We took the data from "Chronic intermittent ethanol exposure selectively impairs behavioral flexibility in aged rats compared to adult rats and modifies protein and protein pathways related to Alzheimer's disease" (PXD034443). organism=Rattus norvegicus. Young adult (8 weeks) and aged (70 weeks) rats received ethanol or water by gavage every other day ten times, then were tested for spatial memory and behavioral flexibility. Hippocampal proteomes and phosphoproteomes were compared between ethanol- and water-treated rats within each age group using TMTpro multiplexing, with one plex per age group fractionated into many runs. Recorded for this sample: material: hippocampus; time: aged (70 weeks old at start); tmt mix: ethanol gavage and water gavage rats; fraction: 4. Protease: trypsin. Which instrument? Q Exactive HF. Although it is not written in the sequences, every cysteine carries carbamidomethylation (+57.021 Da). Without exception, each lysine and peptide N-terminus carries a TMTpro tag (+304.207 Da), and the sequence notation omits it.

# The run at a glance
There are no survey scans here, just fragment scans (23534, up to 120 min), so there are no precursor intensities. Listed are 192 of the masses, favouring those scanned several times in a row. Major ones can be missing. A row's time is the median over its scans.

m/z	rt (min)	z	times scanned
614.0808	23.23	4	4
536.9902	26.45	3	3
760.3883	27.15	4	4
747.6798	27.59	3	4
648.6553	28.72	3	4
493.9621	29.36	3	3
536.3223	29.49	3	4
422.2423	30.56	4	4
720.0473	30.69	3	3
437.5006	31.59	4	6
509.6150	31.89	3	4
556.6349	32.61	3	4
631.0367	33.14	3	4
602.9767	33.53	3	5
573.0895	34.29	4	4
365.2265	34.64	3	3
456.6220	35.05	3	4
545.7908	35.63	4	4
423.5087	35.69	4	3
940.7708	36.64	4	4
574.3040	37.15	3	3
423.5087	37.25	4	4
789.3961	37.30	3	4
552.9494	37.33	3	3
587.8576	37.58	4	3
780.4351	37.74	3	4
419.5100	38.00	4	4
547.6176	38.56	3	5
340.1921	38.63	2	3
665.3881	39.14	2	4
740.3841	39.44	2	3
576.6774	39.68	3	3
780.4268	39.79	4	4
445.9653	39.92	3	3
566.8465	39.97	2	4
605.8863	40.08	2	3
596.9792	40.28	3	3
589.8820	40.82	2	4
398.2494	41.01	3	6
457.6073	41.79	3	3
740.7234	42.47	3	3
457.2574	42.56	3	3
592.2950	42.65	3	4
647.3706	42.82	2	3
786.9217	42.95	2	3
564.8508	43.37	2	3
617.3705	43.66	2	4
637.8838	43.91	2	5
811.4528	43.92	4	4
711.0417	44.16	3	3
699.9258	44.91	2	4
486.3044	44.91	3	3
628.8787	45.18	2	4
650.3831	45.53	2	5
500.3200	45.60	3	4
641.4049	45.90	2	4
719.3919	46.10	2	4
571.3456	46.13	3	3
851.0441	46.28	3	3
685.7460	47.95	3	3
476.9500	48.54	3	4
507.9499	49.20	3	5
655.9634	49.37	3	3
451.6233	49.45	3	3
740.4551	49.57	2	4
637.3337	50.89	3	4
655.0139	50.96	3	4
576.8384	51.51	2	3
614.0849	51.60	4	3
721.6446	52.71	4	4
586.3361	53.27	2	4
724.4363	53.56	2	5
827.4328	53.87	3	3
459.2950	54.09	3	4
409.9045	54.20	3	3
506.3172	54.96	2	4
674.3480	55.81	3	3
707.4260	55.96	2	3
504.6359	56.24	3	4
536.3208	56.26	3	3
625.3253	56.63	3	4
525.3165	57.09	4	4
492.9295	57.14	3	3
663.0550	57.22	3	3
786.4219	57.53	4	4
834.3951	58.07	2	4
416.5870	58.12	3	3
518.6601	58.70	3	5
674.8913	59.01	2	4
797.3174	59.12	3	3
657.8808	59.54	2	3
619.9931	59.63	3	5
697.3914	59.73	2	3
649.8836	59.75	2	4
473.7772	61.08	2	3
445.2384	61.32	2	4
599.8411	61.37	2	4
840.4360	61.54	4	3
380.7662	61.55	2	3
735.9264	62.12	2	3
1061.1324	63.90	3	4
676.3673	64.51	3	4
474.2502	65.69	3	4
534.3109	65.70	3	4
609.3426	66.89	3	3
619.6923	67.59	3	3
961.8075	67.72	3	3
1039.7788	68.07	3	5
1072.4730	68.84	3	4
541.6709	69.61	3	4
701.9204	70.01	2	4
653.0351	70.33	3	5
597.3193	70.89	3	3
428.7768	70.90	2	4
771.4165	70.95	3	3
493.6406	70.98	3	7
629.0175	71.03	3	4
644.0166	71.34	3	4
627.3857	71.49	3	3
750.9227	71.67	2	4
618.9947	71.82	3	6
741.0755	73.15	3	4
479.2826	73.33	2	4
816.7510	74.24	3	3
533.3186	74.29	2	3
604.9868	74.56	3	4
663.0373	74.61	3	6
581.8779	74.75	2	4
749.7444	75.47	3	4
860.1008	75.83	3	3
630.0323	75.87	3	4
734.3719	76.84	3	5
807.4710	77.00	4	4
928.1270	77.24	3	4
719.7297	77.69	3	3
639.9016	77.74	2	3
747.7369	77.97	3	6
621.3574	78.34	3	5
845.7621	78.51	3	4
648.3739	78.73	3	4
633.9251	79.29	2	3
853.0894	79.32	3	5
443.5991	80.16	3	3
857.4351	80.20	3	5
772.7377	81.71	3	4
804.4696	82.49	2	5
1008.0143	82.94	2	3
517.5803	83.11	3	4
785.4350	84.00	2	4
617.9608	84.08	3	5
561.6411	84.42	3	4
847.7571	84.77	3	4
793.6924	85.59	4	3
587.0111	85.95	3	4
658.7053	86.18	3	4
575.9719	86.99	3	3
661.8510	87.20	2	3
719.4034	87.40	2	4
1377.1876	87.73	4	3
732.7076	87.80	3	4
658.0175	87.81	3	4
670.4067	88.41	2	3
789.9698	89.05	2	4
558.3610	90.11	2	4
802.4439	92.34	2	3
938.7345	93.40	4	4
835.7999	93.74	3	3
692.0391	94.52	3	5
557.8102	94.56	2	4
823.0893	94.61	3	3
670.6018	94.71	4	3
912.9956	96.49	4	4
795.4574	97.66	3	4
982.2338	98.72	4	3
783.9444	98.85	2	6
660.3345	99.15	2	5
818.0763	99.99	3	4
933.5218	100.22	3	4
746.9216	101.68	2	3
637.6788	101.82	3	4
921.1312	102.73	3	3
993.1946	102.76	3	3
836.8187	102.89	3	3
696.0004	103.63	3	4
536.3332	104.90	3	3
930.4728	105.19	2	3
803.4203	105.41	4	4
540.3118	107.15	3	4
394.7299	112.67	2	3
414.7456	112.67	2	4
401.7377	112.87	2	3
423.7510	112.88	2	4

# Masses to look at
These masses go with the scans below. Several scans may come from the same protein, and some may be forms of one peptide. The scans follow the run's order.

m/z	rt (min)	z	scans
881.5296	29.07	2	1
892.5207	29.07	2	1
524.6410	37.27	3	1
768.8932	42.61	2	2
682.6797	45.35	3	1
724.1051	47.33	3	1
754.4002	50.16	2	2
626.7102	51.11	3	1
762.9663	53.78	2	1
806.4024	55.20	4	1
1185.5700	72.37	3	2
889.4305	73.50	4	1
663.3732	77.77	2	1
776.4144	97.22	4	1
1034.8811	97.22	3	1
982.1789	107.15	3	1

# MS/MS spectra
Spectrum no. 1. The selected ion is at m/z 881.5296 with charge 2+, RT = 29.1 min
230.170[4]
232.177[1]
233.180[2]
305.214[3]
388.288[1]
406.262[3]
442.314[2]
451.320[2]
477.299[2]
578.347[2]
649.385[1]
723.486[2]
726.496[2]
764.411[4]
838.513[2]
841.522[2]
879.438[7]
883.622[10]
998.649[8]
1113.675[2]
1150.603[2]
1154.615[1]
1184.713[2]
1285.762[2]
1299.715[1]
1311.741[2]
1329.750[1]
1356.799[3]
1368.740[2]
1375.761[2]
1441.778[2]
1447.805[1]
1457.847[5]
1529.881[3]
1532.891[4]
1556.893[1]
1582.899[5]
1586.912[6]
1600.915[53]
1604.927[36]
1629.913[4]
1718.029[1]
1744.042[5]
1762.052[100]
Ranked matches:
#1 TATADDKK	0.99
From: Transcription factor BTF3 (Btf3, A6I541)
Interpreted peaks:
cleaved tag: 305.214
b1: 406.262
y1: 451.320
b2: 477.299
b3: 578.347
b4: 649.385
b5: 764.411
b6: 879.438
y2: 883.622
y3: 998.649
y4: 1113.675
y5: 1184.713
y6: 1285.762
b7: 1311.741
y7: 1356.799
parent: 1762.052

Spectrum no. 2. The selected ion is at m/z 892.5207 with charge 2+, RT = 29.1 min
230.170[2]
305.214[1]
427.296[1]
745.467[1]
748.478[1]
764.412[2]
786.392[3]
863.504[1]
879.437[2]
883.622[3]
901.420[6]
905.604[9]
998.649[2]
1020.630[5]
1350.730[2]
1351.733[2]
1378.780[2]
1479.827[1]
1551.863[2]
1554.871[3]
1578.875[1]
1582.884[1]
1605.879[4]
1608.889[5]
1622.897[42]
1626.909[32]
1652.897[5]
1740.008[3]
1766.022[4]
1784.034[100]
Ranked matches:
#1 TATADDKK, carrying a sodium ion in place of a proton (+21.982 Da) at an undetermined site	0.40
From: Transcription factor BTF3 (Btf3, A6I541), if the peptide is right
Interpreted peaks:
cleaved tag: 305.214
b5: 764.412
y2: 883.622
b6: 901.420
y3: 1020.630
y7: 1378.780
parent: 1784.034

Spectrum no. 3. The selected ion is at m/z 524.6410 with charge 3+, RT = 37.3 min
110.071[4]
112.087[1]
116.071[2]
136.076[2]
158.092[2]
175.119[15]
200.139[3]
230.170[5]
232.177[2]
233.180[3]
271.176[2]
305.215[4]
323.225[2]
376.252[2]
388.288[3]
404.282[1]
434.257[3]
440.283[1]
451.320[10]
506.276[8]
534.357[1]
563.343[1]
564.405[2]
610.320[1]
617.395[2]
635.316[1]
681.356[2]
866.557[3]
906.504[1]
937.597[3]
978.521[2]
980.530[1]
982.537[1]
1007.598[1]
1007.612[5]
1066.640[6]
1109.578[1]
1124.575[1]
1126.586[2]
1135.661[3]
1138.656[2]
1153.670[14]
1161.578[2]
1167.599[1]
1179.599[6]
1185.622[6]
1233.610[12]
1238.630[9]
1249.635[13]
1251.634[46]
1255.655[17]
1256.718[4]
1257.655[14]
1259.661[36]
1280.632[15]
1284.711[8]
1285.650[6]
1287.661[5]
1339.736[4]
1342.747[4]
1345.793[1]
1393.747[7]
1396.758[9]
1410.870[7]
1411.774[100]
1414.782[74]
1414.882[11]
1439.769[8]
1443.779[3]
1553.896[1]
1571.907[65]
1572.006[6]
Ranked matches:
#1 EKAESMLR	0.90
From: Regulating synaptic membrane exocytosis protein 1 (Rims1, Q9JIR4)
Interpreted peaks:
R-NH3 immonium: 112.087
y1-NH3: 158.092
y1: 175.119
y2-NH3: 271.176
cleaved tag: 305.215
b1: 434.257
y4: 506.276
y5: 635.316
b2: 866.557
b3: 937.597
b4: 1066.640
b5-H2O: 1135.661
y7: 1138.656
b5: 1153.670
a6: 1256.718
b6: 1284.711
parent: 1571.907

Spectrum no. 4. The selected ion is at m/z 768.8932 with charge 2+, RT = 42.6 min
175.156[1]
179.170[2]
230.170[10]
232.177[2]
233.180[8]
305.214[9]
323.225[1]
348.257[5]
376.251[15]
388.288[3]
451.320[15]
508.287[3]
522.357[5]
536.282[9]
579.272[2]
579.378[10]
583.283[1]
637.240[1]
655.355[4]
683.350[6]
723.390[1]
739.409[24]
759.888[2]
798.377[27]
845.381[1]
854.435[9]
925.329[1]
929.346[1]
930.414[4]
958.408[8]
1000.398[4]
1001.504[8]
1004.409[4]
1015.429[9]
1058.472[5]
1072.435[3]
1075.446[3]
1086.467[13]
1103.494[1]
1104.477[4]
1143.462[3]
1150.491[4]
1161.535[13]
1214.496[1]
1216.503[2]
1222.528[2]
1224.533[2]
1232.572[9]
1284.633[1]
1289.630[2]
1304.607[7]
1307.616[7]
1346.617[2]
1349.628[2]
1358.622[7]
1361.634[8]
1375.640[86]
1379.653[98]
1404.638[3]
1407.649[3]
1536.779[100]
Ranked matches:
#1 ACFDCGAK	0.99
From: ADP-ribosylation factor GTPase-activating protein 2 (Arfgap2, Q3MID3)
Interpreted peaks:
cleaved tag: 305.214
a1: 348.257
b1: 376.251
y1: 451.320
a2: 508.287
y2: 522.357
b2: 536.282
y3: 579.378
a3: 655.355
b3: 683.350
y4: 739.409
parent-H2O(2+): 759.888
b4: 798.377
y5: 854.435
a5: 930.414
b5: 958.408
y6: 1001.504
b6: 1015.429
a7: 1058.472
b7: 1086.467
y7: 1161.535
parent: 1536.779

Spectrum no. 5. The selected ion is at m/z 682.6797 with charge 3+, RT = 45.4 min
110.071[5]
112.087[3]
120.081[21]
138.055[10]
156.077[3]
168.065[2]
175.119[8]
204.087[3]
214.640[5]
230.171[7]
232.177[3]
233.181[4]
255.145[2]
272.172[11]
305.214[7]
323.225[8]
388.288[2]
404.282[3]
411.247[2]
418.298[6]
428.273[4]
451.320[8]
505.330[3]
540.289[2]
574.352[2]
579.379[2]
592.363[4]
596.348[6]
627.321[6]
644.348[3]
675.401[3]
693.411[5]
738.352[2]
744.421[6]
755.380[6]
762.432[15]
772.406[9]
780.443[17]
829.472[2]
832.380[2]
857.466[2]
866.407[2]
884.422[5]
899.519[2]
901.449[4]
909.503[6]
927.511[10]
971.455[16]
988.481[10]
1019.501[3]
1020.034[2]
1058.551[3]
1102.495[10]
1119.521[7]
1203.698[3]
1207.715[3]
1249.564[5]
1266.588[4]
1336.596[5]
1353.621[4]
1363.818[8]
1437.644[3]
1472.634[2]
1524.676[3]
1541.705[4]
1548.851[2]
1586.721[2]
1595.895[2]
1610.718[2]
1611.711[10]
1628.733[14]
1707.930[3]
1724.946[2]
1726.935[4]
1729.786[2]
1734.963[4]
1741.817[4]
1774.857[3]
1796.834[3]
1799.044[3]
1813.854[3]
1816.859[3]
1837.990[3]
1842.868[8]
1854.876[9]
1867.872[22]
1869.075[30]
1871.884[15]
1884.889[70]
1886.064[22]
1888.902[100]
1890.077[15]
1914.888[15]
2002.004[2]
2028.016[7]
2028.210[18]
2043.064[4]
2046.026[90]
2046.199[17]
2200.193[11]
Ranked matches:
#1 LSSTSFMSEQSERPR	0.99
From: Regulating synaptic membrane exocytosis protein 1 (Rims1, Q9JIR4)
Interpreted peaks:
R-NH3 immonium: 112.087
F immonium: 120.081
y1: 175.119
y3(2+): 214.640
y2-NH3: 255.145
y2: 272.172
cleaved tag: 305.214
y3-NH3: 411.247
b1: 418.298
y3: 428.273
b2: 505.330
y4-NH3: 540.289
b3-H2O: 574.352
b3: 592.363
y5-NH3: 627.321
y5: 644.348
b4-H2O: 675.401
b4: 693.411
y6-NH3: 755.380
b5-H2O: 762.432
y6: 772.406
b5: 780.443
y7-NH3: 884.422
a6: 899.519
y7: 901.449
b6-H2O: 909.503
b6: 927.511
y8-NH3: 971.455
y8: 988.481
b7: 1058.551
y9-NH3: 1102.495
y9: 1119.521
y10-NH3: 1249.564
y10: 1266.588
y11-NH3: 1336.596
y11: 1353.621
y12-NH3: 1437.644
y13-NH3: 1524.676
y13: 1541.705
y14-H2O: 1610.718
y14-NH3: 1611.711
y14: 1628.733
b13: 1774.857
b14-NH3: 1854.876
parent: 2046.026

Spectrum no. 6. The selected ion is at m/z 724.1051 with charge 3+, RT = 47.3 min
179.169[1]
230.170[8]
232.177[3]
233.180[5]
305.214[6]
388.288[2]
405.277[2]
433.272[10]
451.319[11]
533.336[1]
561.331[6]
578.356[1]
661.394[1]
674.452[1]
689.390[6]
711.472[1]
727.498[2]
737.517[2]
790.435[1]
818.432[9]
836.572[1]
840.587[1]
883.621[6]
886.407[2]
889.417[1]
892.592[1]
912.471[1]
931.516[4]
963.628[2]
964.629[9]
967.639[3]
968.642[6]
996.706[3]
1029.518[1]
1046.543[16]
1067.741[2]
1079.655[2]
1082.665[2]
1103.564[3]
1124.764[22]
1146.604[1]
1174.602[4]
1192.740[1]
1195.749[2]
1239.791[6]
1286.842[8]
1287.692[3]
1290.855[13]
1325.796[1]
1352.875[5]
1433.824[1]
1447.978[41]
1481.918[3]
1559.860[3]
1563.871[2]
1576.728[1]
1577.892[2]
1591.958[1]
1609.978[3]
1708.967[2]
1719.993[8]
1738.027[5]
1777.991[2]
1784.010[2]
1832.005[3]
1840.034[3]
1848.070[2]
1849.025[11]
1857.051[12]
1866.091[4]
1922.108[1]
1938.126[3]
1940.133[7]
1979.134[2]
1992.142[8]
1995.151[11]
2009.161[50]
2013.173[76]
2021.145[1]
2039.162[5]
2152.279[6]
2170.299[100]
Ranked matches:
#1 QQQELDGALKK	0.99
From: STE20-like serine/threonine-protein kinase (Slk, O08815)
Interpreted peaks:
cleaved tag: 305.214
a1: 405.277
b1: 433.272
y1: 451.319
a2: 533.336
b2: 561.331
a3: 661.394
internal GALK: 674.452
b3: 689.390
a4: 790.435
b4: 818.432
y2: 883.621
b5: 931.516
y3: 996.706
b6-NH3: 1029.518
b6: 1046.543
y4: 1067.741
b7: 1103.564
y5: 1124.764
a8: 1146.604
b8: 1174.602
y6: 1239.791
b9: 1287.692
y7: 1352.875
y8: 1481.918
y9-H2O: 1591.958
y9: 1609.978
b10: 1719.993
y10: 1738.027
parent: 2170.299

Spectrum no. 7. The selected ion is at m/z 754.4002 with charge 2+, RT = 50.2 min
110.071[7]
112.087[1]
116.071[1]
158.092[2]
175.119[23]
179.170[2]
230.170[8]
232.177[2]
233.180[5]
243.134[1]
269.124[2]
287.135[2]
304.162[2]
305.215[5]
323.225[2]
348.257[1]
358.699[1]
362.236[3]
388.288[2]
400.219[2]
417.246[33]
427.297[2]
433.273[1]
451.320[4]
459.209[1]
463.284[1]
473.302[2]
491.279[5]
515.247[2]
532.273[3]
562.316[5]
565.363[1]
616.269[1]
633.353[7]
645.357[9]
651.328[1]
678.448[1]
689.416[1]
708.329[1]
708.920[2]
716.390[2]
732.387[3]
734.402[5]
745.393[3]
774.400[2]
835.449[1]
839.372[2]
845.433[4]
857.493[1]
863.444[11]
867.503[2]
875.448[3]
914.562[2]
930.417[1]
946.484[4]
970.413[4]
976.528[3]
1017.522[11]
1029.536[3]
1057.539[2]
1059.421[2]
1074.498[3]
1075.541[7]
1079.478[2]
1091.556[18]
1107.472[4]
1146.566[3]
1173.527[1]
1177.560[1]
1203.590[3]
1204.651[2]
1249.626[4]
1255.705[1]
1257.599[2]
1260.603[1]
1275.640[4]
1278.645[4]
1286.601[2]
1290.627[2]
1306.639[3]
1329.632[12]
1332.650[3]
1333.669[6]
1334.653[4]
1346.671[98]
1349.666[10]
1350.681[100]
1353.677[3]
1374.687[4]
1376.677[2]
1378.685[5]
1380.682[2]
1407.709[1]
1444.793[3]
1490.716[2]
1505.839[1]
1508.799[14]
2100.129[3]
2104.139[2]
Ranked matches:
#1 GEAATELDLER	0.99
From: STE20-like serine/threonine-protein kinase (Slk, O08815)
Interpreted peaks:
R-NH3 immonium: 112.087
y1-NH3: 158.092
y1: 175.119
y2-NH3: 287.135
y2: 304.162
cleaved tag: 305.215
b1: 362.236
y3-NH3: 400.219
y3: 417.246
internal TELD: 459.209
a2: 463.284
b2: 491.279
y4-NH3: 515.247
y4: 532.273
b3: 562.316
b4: 633.353
y5: 645.357
b5-H2O: 716.390
b5: 734.402
parent-H2O(2+): 745.393
y6: 774.400
a6: 835.449
b6-H2O: 845.433
b6: 863.444
y7: 875.448
y8: 946.484
b7: 976.528
y9: 1017.522
b8: 1091.556
y10: 1146.566

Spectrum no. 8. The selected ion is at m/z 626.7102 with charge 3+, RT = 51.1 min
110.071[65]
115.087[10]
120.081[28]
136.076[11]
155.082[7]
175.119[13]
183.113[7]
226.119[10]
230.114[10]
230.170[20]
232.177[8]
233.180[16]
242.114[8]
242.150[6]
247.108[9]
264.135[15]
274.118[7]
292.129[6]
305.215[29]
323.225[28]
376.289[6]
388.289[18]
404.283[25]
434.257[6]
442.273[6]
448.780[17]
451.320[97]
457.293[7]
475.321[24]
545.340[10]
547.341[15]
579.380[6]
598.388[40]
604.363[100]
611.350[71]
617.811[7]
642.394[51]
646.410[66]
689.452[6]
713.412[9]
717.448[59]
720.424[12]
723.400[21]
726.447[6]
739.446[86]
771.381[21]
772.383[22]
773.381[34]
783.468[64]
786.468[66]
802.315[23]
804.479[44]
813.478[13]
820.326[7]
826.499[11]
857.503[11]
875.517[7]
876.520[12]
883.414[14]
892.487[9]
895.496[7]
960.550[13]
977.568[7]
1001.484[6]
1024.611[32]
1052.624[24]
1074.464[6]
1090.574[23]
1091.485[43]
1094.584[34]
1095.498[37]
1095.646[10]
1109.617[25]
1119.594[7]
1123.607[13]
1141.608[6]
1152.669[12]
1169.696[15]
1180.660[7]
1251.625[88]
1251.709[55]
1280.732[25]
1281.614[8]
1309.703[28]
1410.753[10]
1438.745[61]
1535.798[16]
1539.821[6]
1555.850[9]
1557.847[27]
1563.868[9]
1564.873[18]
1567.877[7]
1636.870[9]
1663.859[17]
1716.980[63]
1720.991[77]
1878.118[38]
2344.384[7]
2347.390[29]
Ranked matches:
#1 KAEDIDFK	0.90
From: GPI inositol-deacylase (Pgap1, Q765A7)
Interpreted peaks:
F immonium: 120.081
cleaved tag: 305.215
y1: 451.320
y2: 598.388
y3: 713.412
y4: 826.499
b4: 1052.624
y7: 1141.608
b6: 1280.732
parent: 1878.118
Likely interfering peptide: VAELSATQCCK, 3+, precursor 625.67. Ions: b2 475.321, b3 604.363, y2 611.350, b4 717.448, y3 771.381, b5 804.479, b6 875.517

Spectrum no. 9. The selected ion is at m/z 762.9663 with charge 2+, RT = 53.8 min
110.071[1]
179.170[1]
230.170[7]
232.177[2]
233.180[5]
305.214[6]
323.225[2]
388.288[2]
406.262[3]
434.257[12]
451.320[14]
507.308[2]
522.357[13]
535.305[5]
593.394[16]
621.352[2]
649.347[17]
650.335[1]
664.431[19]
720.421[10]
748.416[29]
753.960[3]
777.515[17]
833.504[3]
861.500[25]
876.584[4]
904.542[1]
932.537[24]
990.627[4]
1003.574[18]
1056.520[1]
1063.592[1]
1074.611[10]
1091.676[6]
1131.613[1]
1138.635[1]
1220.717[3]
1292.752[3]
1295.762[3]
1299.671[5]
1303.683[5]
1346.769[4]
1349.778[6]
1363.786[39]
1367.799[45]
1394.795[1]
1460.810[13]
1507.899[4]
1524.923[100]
Ranked matches:
#1 ETNVLAAAK	0.99
From: STE20-like serine/threonine-protein kinase (Slk, O08815)
Interpreted peaks:
cleaved tag: 305.214
a1: 406.262
b1: 434.257
y1: 451.320
a2: 507.308
y2: 522.357
b2: 535.305
y3: 593.394
a3: 621.352
b3: 649.347
y4: 664.431
a4: 720.421
b4: 748.416
parent-H2O(2+): 753.960
y5: 777.515
a5: 833.504
b5: 861.500
y6: 876.584
a6: 904.542
b6: 932.537
y7: 990.627
b7: 1003.574
b8: 1074.611
y8: 1091.676
parent: 1524.923

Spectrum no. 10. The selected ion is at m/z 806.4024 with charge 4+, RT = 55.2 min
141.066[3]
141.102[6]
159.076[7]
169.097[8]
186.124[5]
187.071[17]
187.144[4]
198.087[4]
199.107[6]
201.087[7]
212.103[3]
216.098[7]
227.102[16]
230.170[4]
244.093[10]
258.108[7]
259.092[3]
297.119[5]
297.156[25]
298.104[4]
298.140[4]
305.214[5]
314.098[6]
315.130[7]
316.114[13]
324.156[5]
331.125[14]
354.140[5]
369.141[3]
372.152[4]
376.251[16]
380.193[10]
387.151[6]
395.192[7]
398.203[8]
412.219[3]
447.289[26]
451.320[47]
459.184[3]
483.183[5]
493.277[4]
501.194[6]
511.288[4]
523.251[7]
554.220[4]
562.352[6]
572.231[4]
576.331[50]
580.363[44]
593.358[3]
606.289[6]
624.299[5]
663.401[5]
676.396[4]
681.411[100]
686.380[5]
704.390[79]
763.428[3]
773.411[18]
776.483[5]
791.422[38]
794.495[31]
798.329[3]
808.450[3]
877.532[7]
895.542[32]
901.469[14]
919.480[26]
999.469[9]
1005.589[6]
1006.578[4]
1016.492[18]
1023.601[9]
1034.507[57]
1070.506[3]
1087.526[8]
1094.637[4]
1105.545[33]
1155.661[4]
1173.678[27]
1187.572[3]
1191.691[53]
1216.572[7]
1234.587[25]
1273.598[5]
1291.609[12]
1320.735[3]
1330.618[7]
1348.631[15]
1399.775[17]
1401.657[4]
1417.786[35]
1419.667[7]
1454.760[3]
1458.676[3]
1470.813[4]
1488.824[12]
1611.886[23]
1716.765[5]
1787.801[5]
Ranked matches:
#1 AAEQSQDAEGGAGEEAPEPAQTLTEK	0.99
From: a variant or close relative of STE20-like serine/threonine-protein kinase (Slk, O08815)
Interpreted peaks:
internal AP-CO: 141.102
internal DA-CO: 159.076
internal AP: 169.097
internal DA: 187.071
internal QS-H2O: 198.087
internal PE-CO: 199.107
internal AE: 201.087
internal QS: 216.098
internal PE: 227.102
internal QD: 244.093
internal EQ: 258.108
internal EE: 259.092
internal PAQ: 297.156
internal DAE-H2O: 298.104
internal EAP: 298.140
cleaved tag: 305.214
internal QDA: 315.130
internal DAE: 316.114
internal PEP: 324.156
internal SQD: 331.125
b1: 376.251
internal AGEE: 387.151
internal APEP: 395.192
internal PAQT: 398.203
b2: 447.289
y1: 451.320
internal QSQD: 459.184
internal PAQTL: 511.288
internal PEPAQ: 523.251
y2-H2O: 562.352
b3: 576.331
y2: 580.363
internal PEPAQT: 624.299
y3-H2O: 663.401
a4: 676.396
y3: 681.411
b4-H2O: 686.380
b4: 704.390
a5: 763.428
b5-H2O: 773.411
y4-H2O: 776.483
b5: 791.422
y4: 794.495
y5-H2O: 877.532
y5: 895.542
b6-H2O: 901.469
b6: 919.480
y6-H2O: 1005.589
y6-NH3: 1006.578
b7-H2O: 1016.492
y6: 1023.601
b7: 1034.507
b8-H2O: 1087.526
y7: 1094.637
b8: 1105.545
y8-H2O: 1173.678
y8: 1191.691
b9: 1234.587
b10-H2O: 1273.598
b10: 1291.609
y9: 1320.735
b11-H2O: 1330.618
b11: 1348.631
y10-H2O: 1399.775
b12-H2O: 1401.657
y10: 1417.786
b12: 1419.667
b13-H2O: 1458.676
y11-H2O: 1470.813
y11: 1488.824
b15-H2O: 1716.765
b16-H2O: 1787.801

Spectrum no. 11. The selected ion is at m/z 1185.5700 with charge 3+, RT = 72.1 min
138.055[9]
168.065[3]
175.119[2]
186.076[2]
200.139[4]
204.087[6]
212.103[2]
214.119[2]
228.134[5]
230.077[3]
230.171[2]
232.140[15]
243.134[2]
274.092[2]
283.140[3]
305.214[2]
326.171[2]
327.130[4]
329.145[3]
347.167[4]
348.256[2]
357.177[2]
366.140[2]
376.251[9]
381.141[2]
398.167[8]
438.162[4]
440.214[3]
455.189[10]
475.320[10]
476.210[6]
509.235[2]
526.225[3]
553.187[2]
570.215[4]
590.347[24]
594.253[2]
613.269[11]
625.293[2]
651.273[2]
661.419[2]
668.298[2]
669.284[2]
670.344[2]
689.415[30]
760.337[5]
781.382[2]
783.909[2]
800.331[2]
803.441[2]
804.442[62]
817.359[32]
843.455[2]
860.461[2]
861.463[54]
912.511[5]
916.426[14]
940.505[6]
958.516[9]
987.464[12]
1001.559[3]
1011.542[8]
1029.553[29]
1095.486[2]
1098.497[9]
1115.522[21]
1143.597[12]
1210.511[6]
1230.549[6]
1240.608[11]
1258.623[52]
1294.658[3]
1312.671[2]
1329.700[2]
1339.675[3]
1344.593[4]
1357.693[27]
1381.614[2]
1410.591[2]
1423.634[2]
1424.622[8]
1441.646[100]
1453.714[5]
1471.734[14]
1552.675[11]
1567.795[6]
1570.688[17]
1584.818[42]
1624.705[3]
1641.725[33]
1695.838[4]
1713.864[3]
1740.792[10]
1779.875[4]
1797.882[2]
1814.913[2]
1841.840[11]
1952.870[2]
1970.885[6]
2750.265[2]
Ranked matches:
#1 AVDVDGPANDVNLETVAEPNDQAVGFHEN(deam)GR	0.99
From: a variant or close relative of STE20-like serine/threonine-protein kinase (Slk, O08815)
Interpreted peaks:
y1: 175.119
internal NL-CO: 200.139
internal PN: 212.103
internal VN: 214.119
internal NL: 228.134
internal ND: 230.077
y2: 232.140
internal LE: 243.134
internal PAN: 283.140
cleaved tag: 305.214
internal PND: 327.130
internal NDV: 329.145
y3: 347.167
a1: 348.256
internal NLE: 357.177
b1: 376.251
internal PAND: 398.167
internal PNDQ: 455.189
b2: 475.320
y4: 476.210
internal PNDQA: 526.225
b3: 590.347
y5: 613.269
internal PNDQAV: 625.293
a4: 661.419
b4: 689.415
y6: 760.337
y7-NH3: 800.331
b5: 804.442
y7: 817.359
b6-H2O: 843.455
b6: 861.463
y8: 916.426
b7-H2O: 940.505
b7: 958.516
y9: 987.464
a8: 1001.559
b8-H2O: 1011.542
b8: 1029.553
y10-NH3: 1098.497
y10: 1115.522
b9: 1143.597
y11: 1230.549
b10-H2O: 1240.608
b10: 1258.623
a11: 1329.700
b11-H2O: 1339.675
y12: 1344.593
b11: 1357.693
y13-H2O: 1423.634
y13-NH3: 1424.622
y13: 1441.646
b12-H2O: 1453.714
b12: 1471.734
y14-H2O: 1552.675
b13-NH3: 1567.795
y14: 1570.688
b13: 1584.818
y15-NH3: 1624.705
y15: 1641.725
b14-H2O: 1695.838
b14: 1713.864
y16: 1740.792
b15-NH3: 1797.882
b15: 1814.913
y17: 1841.840
y18-H2O: 1952.870
y18: 1970.885

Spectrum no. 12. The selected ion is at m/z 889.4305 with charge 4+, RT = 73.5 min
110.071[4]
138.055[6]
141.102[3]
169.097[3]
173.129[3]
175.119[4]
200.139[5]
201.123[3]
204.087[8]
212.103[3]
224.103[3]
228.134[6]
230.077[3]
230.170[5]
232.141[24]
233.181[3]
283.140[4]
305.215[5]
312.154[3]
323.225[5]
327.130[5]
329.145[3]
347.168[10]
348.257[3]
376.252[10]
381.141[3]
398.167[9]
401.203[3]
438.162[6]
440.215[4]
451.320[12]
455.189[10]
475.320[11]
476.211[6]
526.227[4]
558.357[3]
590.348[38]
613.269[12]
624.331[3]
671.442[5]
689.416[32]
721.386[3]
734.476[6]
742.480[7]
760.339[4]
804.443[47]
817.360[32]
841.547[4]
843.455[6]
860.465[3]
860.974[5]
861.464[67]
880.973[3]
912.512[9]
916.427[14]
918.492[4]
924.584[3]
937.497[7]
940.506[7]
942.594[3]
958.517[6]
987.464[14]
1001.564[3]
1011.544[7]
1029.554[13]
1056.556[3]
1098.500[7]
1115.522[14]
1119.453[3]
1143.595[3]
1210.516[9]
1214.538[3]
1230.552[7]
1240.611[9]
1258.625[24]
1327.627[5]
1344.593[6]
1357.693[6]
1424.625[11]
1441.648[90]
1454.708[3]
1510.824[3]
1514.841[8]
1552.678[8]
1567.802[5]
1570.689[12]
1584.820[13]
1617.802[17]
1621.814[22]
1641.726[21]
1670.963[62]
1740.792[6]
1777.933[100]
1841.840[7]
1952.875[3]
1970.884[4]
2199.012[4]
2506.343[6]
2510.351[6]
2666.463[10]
Same neutral mass as scan 11, in a different charge state. Shared peaks include that scan's y11, y12, y13, y14, y15, y16, y17 and y18.
Ranked matches:
#1 AVDVDGPANDVNLETVAEPNDQAVGFHEN(deam)GR	0.99
From: a variant or close relative of STE20-like serine/threonine-protein kinase (Slk, O08815)
Interpreted peaks:
H immonium: 110.071
internal PA-CO: 141.102
internal PA: 169.097
internal TV-CO: 173.129
y1: 175.119
internal NL-CO: 200.139
internal TV: 201.123
internal PN: 212.103
internal NL: 228.134
internal ND: 230.077
y2: 232.141
internal PAN: 283.140
cleaved tag: 305.215
internal PND: 327.130
internal NDV: 329.145
y3: 347.168
a1: 348.257
b1: 376.252
internal PAND: 398.167
internal ETVA: 401.203
internal PNDQ: 455.189
b2: 475.320
y4: 476.211
internal PNDQA: 526.227
b3: 590.348
y5: 613.269
b4: 689.416
y6: 760.339
b5: 804.443
y7: 817.360
b6-H2O: 843.455
b6: 861.464
y8: 916.427
b7-H2O: 940.506
b7: 958.517
y9: 987.464
a8: 1001.564
b8-H2O: 1011.544
b8: 1029.554
y10-NH3: 1098.500
y10: 1115.522
b9: 1143.595
y11: 1230.552
b10-H2O: 1240.611
b10: 1258.625
y12: 1344.593
b11: 1357.693
y13-NH3: 1424.625
y13: 1441.648
b12-NH3: 1454.708
y14-H2O: 1552.678
b13-NH3: 1567.802
y14: 1570.689
b13: 1584.820
y15: 1641.726
y16: 1740.792
y17: 1841.840
y18-H2O: 1952.875
y18: 1970.884

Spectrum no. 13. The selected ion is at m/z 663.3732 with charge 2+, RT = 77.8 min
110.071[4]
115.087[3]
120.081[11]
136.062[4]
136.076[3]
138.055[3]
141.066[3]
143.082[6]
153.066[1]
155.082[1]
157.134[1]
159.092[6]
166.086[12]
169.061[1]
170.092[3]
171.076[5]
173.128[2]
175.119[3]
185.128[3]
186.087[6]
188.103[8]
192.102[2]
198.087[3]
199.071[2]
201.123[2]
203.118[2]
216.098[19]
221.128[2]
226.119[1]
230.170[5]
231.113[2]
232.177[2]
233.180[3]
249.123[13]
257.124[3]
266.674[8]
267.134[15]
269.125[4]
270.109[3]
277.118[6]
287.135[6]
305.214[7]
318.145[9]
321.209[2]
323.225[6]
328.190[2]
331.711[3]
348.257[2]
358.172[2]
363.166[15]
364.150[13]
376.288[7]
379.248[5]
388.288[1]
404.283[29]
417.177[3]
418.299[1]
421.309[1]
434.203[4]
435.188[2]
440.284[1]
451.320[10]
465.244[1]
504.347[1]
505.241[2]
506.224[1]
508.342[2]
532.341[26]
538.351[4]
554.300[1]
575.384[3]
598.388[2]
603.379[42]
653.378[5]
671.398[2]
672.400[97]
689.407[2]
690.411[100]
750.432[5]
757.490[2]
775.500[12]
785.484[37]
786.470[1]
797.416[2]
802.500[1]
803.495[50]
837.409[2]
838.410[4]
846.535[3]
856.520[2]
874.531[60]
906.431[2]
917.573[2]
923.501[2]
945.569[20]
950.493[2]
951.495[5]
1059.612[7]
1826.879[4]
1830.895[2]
Ranked matches:
#1 VQASLAANTF	0.99
From: Transcription factor BTF3 (Btf3, A6I541)
Interpreted peaks:
internal AA-CO: 115.087
F immonium: 120.081
internal AA: 143.082
internal LA-CO: 157.134
y1: 166.086
internal SL-CO: 173.128
internal LA: 185.128
internal AN: 186.087
internal NT-CO: 188.103
internal NT-H2O: 198.087
internal SL: 201.123
internal NT: 216.098
y2-H2O: 249.123
internal AAN: 257.124
y2: 267.134
internal QAS-H2O: 269.125
internal QAS: 287.135
cleaved tag: 305.214
internal AANT: 358.172
y3-H2O: 363.166
y3-NH3: 364.150
a1: 376.288
b1: 404.283
y4-H2O: 434.203
y4-NH3: 435.188
a2: 504.347
y5-H2O: 505.241
y5-NH3: 506.224
b2: 532.341
a3: 575.384
b3: 603.379
b4-H2O: 672.400
b4: 690.411
a5: 775.500
b5-H2O: 785.484
b5-NH3: 786.470
b5: 803.495
a6: 846.535
b6-H2O: 856.520
b6: 874.531
a7: 917.573
b7: 945.569
b8: 1059.612

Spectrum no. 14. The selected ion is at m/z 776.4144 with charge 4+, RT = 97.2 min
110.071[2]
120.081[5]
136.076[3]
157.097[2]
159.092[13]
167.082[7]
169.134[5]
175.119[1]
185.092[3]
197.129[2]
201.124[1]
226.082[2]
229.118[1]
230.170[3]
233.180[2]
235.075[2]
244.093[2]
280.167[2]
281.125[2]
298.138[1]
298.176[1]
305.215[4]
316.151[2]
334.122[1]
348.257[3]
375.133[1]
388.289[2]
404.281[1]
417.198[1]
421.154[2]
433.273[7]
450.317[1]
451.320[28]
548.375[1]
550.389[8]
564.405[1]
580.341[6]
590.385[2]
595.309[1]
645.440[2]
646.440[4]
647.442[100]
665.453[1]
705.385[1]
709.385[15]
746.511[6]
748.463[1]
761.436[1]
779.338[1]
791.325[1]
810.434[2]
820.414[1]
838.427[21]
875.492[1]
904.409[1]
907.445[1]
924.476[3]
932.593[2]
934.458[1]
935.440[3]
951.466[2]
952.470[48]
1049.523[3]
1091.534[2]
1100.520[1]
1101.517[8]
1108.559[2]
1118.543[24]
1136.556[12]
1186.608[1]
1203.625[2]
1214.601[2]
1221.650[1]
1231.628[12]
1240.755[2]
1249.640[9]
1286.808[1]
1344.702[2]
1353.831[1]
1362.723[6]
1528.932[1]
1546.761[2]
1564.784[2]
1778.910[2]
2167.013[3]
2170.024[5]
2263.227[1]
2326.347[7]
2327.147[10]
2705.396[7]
Ranked matches:
#1 QFEENPSIISDLTGTSM(ox)WVPVK	0.99
From: GPI inositol-deacylase (Pgap1, Q765A7)
Interpreted peaks:
F immonium: 120.081
internal PS-CO: 157.097
W immonium: 159.092
internal PS-H2O: 167.082
internal VP-CO: 169.134
internal PS: 185.092
internal VP: 197.129
internal SI: 201.124
internal EN-H2O: 226.082
internal DL: 229.118
internal SM(ox): 235.075
internal EN: 244.093
internal PSI-H2O: 280.167
internal ISD-H2O: 298.138
internal PSI: 298.176
cleaved tag: 305.215
internal ISD: 316.151
internal M(ox)W: 334.122
internal SDLT: 417.198
internal SM(ox)W: 421.154
b1: 433.273
y1: 451.320
y2: 550.389
b2: 580.341
y3: 647.442
b3: 709.385
y4: 746.511
a4: 810.434
b4-H2O: 820.414
b4: 838.427
a5: 924.476
y5: 932.593
b5-H2O: 934.458
b5-NH3: 935.440
b5: 952.470
b6: 1049.523
a7: 1108.559
b7-H2O: 1118.543
b7: 1136.556
a8: 1221.650
b8-H2O: 1231.628
b8: 1249.640
b9-H2O: 1344.702
b9: 1362.723
b11-H2O: 1546.761
b11: 1564.784
b13: 1778.910

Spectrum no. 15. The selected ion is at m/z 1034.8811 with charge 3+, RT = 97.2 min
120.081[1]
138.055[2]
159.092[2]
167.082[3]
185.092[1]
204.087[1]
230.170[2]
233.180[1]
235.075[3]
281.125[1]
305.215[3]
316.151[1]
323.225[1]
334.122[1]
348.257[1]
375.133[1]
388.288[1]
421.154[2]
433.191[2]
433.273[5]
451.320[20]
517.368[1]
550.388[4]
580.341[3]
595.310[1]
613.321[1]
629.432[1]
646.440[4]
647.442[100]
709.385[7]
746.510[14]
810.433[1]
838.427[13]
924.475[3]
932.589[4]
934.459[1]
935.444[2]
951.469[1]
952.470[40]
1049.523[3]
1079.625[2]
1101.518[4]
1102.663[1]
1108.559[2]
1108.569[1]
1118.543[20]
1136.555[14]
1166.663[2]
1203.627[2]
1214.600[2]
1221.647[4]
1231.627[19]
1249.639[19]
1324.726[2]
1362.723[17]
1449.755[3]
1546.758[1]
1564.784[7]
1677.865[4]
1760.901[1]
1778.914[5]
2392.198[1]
The same neutral mass as scan 14, at another charge and at about the same time. The peaks in common include scan 14's b9, b11, b13, y1, y2, y3, y4 and y5.
Ranked matches:
#1 QFEENPSIISDLTGTSM(ox)WVPVK	0.99
From: GPI inositol-deacylase (Pgap1, Q765A7)
Interpreted peaks:
F immonium: 120.081
W immonium: 159.092
internal PS-H2O: 167.082
internal PS: 185.092
internal SM(ox): 235.075
cleaved tag: 305.215
internal ISD: 316.151
internal M(ox)W: 334.122
internal SM(ox)W: 421.154
internal M(ox)WV: 433.191
b1: 433.273
y1: 451.320
y2: 550.388
b2: 580.341
internal PSIISD: 613.321
y3-H2O: 629.432
y3: 647.442
b3: 709.385
y4: 746.510
a4: 810.433
b4: 838.427
a5: 924.475
y5: 932.589
b5-H2O: 934.459
b5-NH3: 935.444
b5: 952.470
b6: 1049.523
y6: 1079.625
y7-CH4SO: 1102.663
a7: 1108.559
b7-H2O: 1118.543
b7: 1136.555
y7: 1166.663
a8: 1221.647
b8-H2O: 1231.627
b8: 1249.639
y9: 1324.726
b9: 1362.723
b10: 1449.755
b11: 1564.784
b12: 1677.865
b13-H2O: 1760.901
b13: 1778.914
b19-CH4SO: 2392.198

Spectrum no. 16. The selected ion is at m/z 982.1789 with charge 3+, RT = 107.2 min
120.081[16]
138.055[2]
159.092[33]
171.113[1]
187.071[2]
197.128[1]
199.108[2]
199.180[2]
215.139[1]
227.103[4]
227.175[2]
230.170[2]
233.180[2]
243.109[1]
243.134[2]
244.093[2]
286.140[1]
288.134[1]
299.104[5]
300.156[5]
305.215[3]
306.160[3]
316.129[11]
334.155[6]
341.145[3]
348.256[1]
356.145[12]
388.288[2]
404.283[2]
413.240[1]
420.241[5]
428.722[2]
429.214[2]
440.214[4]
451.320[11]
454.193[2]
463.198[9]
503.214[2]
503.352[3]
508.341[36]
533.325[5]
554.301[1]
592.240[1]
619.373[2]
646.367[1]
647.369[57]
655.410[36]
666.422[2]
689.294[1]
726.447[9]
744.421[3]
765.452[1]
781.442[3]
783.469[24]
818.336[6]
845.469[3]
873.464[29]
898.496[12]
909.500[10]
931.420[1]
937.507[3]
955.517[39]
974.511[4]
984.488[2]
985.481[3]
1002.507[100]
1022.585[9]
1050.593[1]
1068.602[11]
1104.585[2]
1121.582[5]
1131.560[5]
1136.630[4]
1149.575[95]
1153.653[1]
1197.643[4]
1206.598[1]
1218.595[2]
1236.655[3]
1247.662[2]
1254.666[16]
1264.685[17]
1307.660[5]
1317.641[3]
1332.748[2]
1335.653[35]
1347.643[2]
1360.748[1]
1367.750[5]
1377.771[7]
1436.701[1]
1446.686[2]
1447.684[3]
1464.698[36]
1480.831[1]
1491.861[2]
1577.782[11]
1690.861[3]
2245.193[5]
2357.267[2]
Ranked matches:
#1 DLNPEEFWEIIGELGDGAFGK	0.99
From: STE20-like serine/threonine-protein kinase (Slk, O08815)
Interpreted peaks:
F immonium: 120.081
W immonium: 159.092
internal IG: 171.113
internal GE: 187.071
internal PE-CO: 199.108
internal II-CO: 199.180
internal EI-CO: 215.139
internal PE: 227.103
internal II: 227.175
internal EI: 243.134
internal DGA: 244.093
internal LGD: 286.140
internal WE-CO: 288.134
internal IGE: 300.156
cleaved tag: 305.215
internal FW-CO: 306.160
internal WE: 316.129
internal FW: 334.155
internal NPE: 341.145
internal PEE: 356.145
internal EIIG: 413.240
b1: 420.241
internal WEI: 429.214
y1: 451.320
internal EFW: 463.198
internal PEEF: 503.214
y2: 508.341
b2: 533.325
internal EEFW: 592.240
a3: 619.373
b3: 647.369
y3: 655.410
internal PEEFW: 689.294
y4: 726.447
b4: 744.421
y5: 783.469
internal PEEFWE: 818.336
a5: 845.469
b5: 873.464
y6: 898.496
y7-H2O: 937.507
y7: 955.517
a6: 974.511
b6-H2O: 984.488
b6-NH3: 985.481
b6: 1002.507
y8-H2O: 1050.593
y8: 1068.602
a7: 1121.582
b7-H2O: 1131.560
b7: 1149.575
y9: 1197.643
y19(2+): 1206.598
y10-H2O: 1236.655
y10: 1254.666
a8: 1307.660
b8-H2O: 1317.641
b8: 1335.653
y11: 1367.750
a9: 1436.701
b9-H2O: 1446.686
b9-H2O isotope: 1447.684
b9: 1464.698
y12: 1480.831
b10: 1577.782
b11: 1690.861

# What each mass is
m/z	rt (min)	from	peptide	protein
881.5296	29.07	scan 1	TATADDKK	Btf3
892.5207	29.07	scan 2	TATADDKK with a sodium ion in place of a proton (+21.982 Da); the site is not settled (only a guess)	Btf3, if the peptide is right
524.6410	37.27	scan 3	EKAESMLR	Rims1
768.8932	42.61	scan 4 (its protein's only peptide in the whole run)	ACFDCGAK	Arfgap2 (rests on one peptide)
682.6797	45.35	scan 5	LSSTSFMSEQSERPR	Rims1
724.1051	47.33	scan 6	QQQELDGALKK	Slk
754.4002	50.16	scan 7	GEAATELDLER	Slk
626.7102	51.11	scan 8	KAEDIDFK	Pgap1
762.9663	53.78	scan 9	ETNVLAAAK	Slk
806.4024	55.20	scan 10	AAEQSQDAEGGAGEEAPEPAQTLTEK	a variant or close relative of Slk
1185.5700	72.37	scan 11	AVDVDGPANDVNLETVAEPNDQAVGFHEN(deam)GR	a variant or close relative of Slk
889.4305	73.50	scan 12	AVDVDGPANDVNLETVAEPNDQAVGFHEN(deam)GR	a variant or close relative of Slk
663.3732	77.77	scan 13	VQASLAANTF	Btf3
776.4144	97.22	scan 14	QFEENPSIISDLTGTSM(ox)WVPVK	Pgap1
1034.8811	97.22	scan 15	QFEENPSIISDLTGTSM(ox)WVPVK	Pgap1
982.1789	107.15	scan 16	DLNPEEFWEIIGELGDGAFGK	Slk

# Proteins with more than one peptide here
- Scans 1 and 13: 2 peptides of Transcription factor BTF3 (Btf3, A6I541). These scans cover residues 80-87 and 123-132 of its 206 residues. Scan 2 may belong here too.
- Scans 3 and 5: 2 peptides of Regulating synaptic membrane exocytosis protein 1 (Rims1, Q9JIR4). These scans cover residues 504-511 and 1282-1296 of its 1615 residues.
- Scans 6, 7, 9, 10, 11, 12 and 16: 6 peptides of STE20-like serine/threonine-protein kinase (Slk, O08815) or of its close relatives.
- Scans 8, 14 and 15: 2 peptides of GPI inositol-deacylase (Pgap1, Q765A7). These scans cover residues 111-118 and 332-353 of its 922 residues.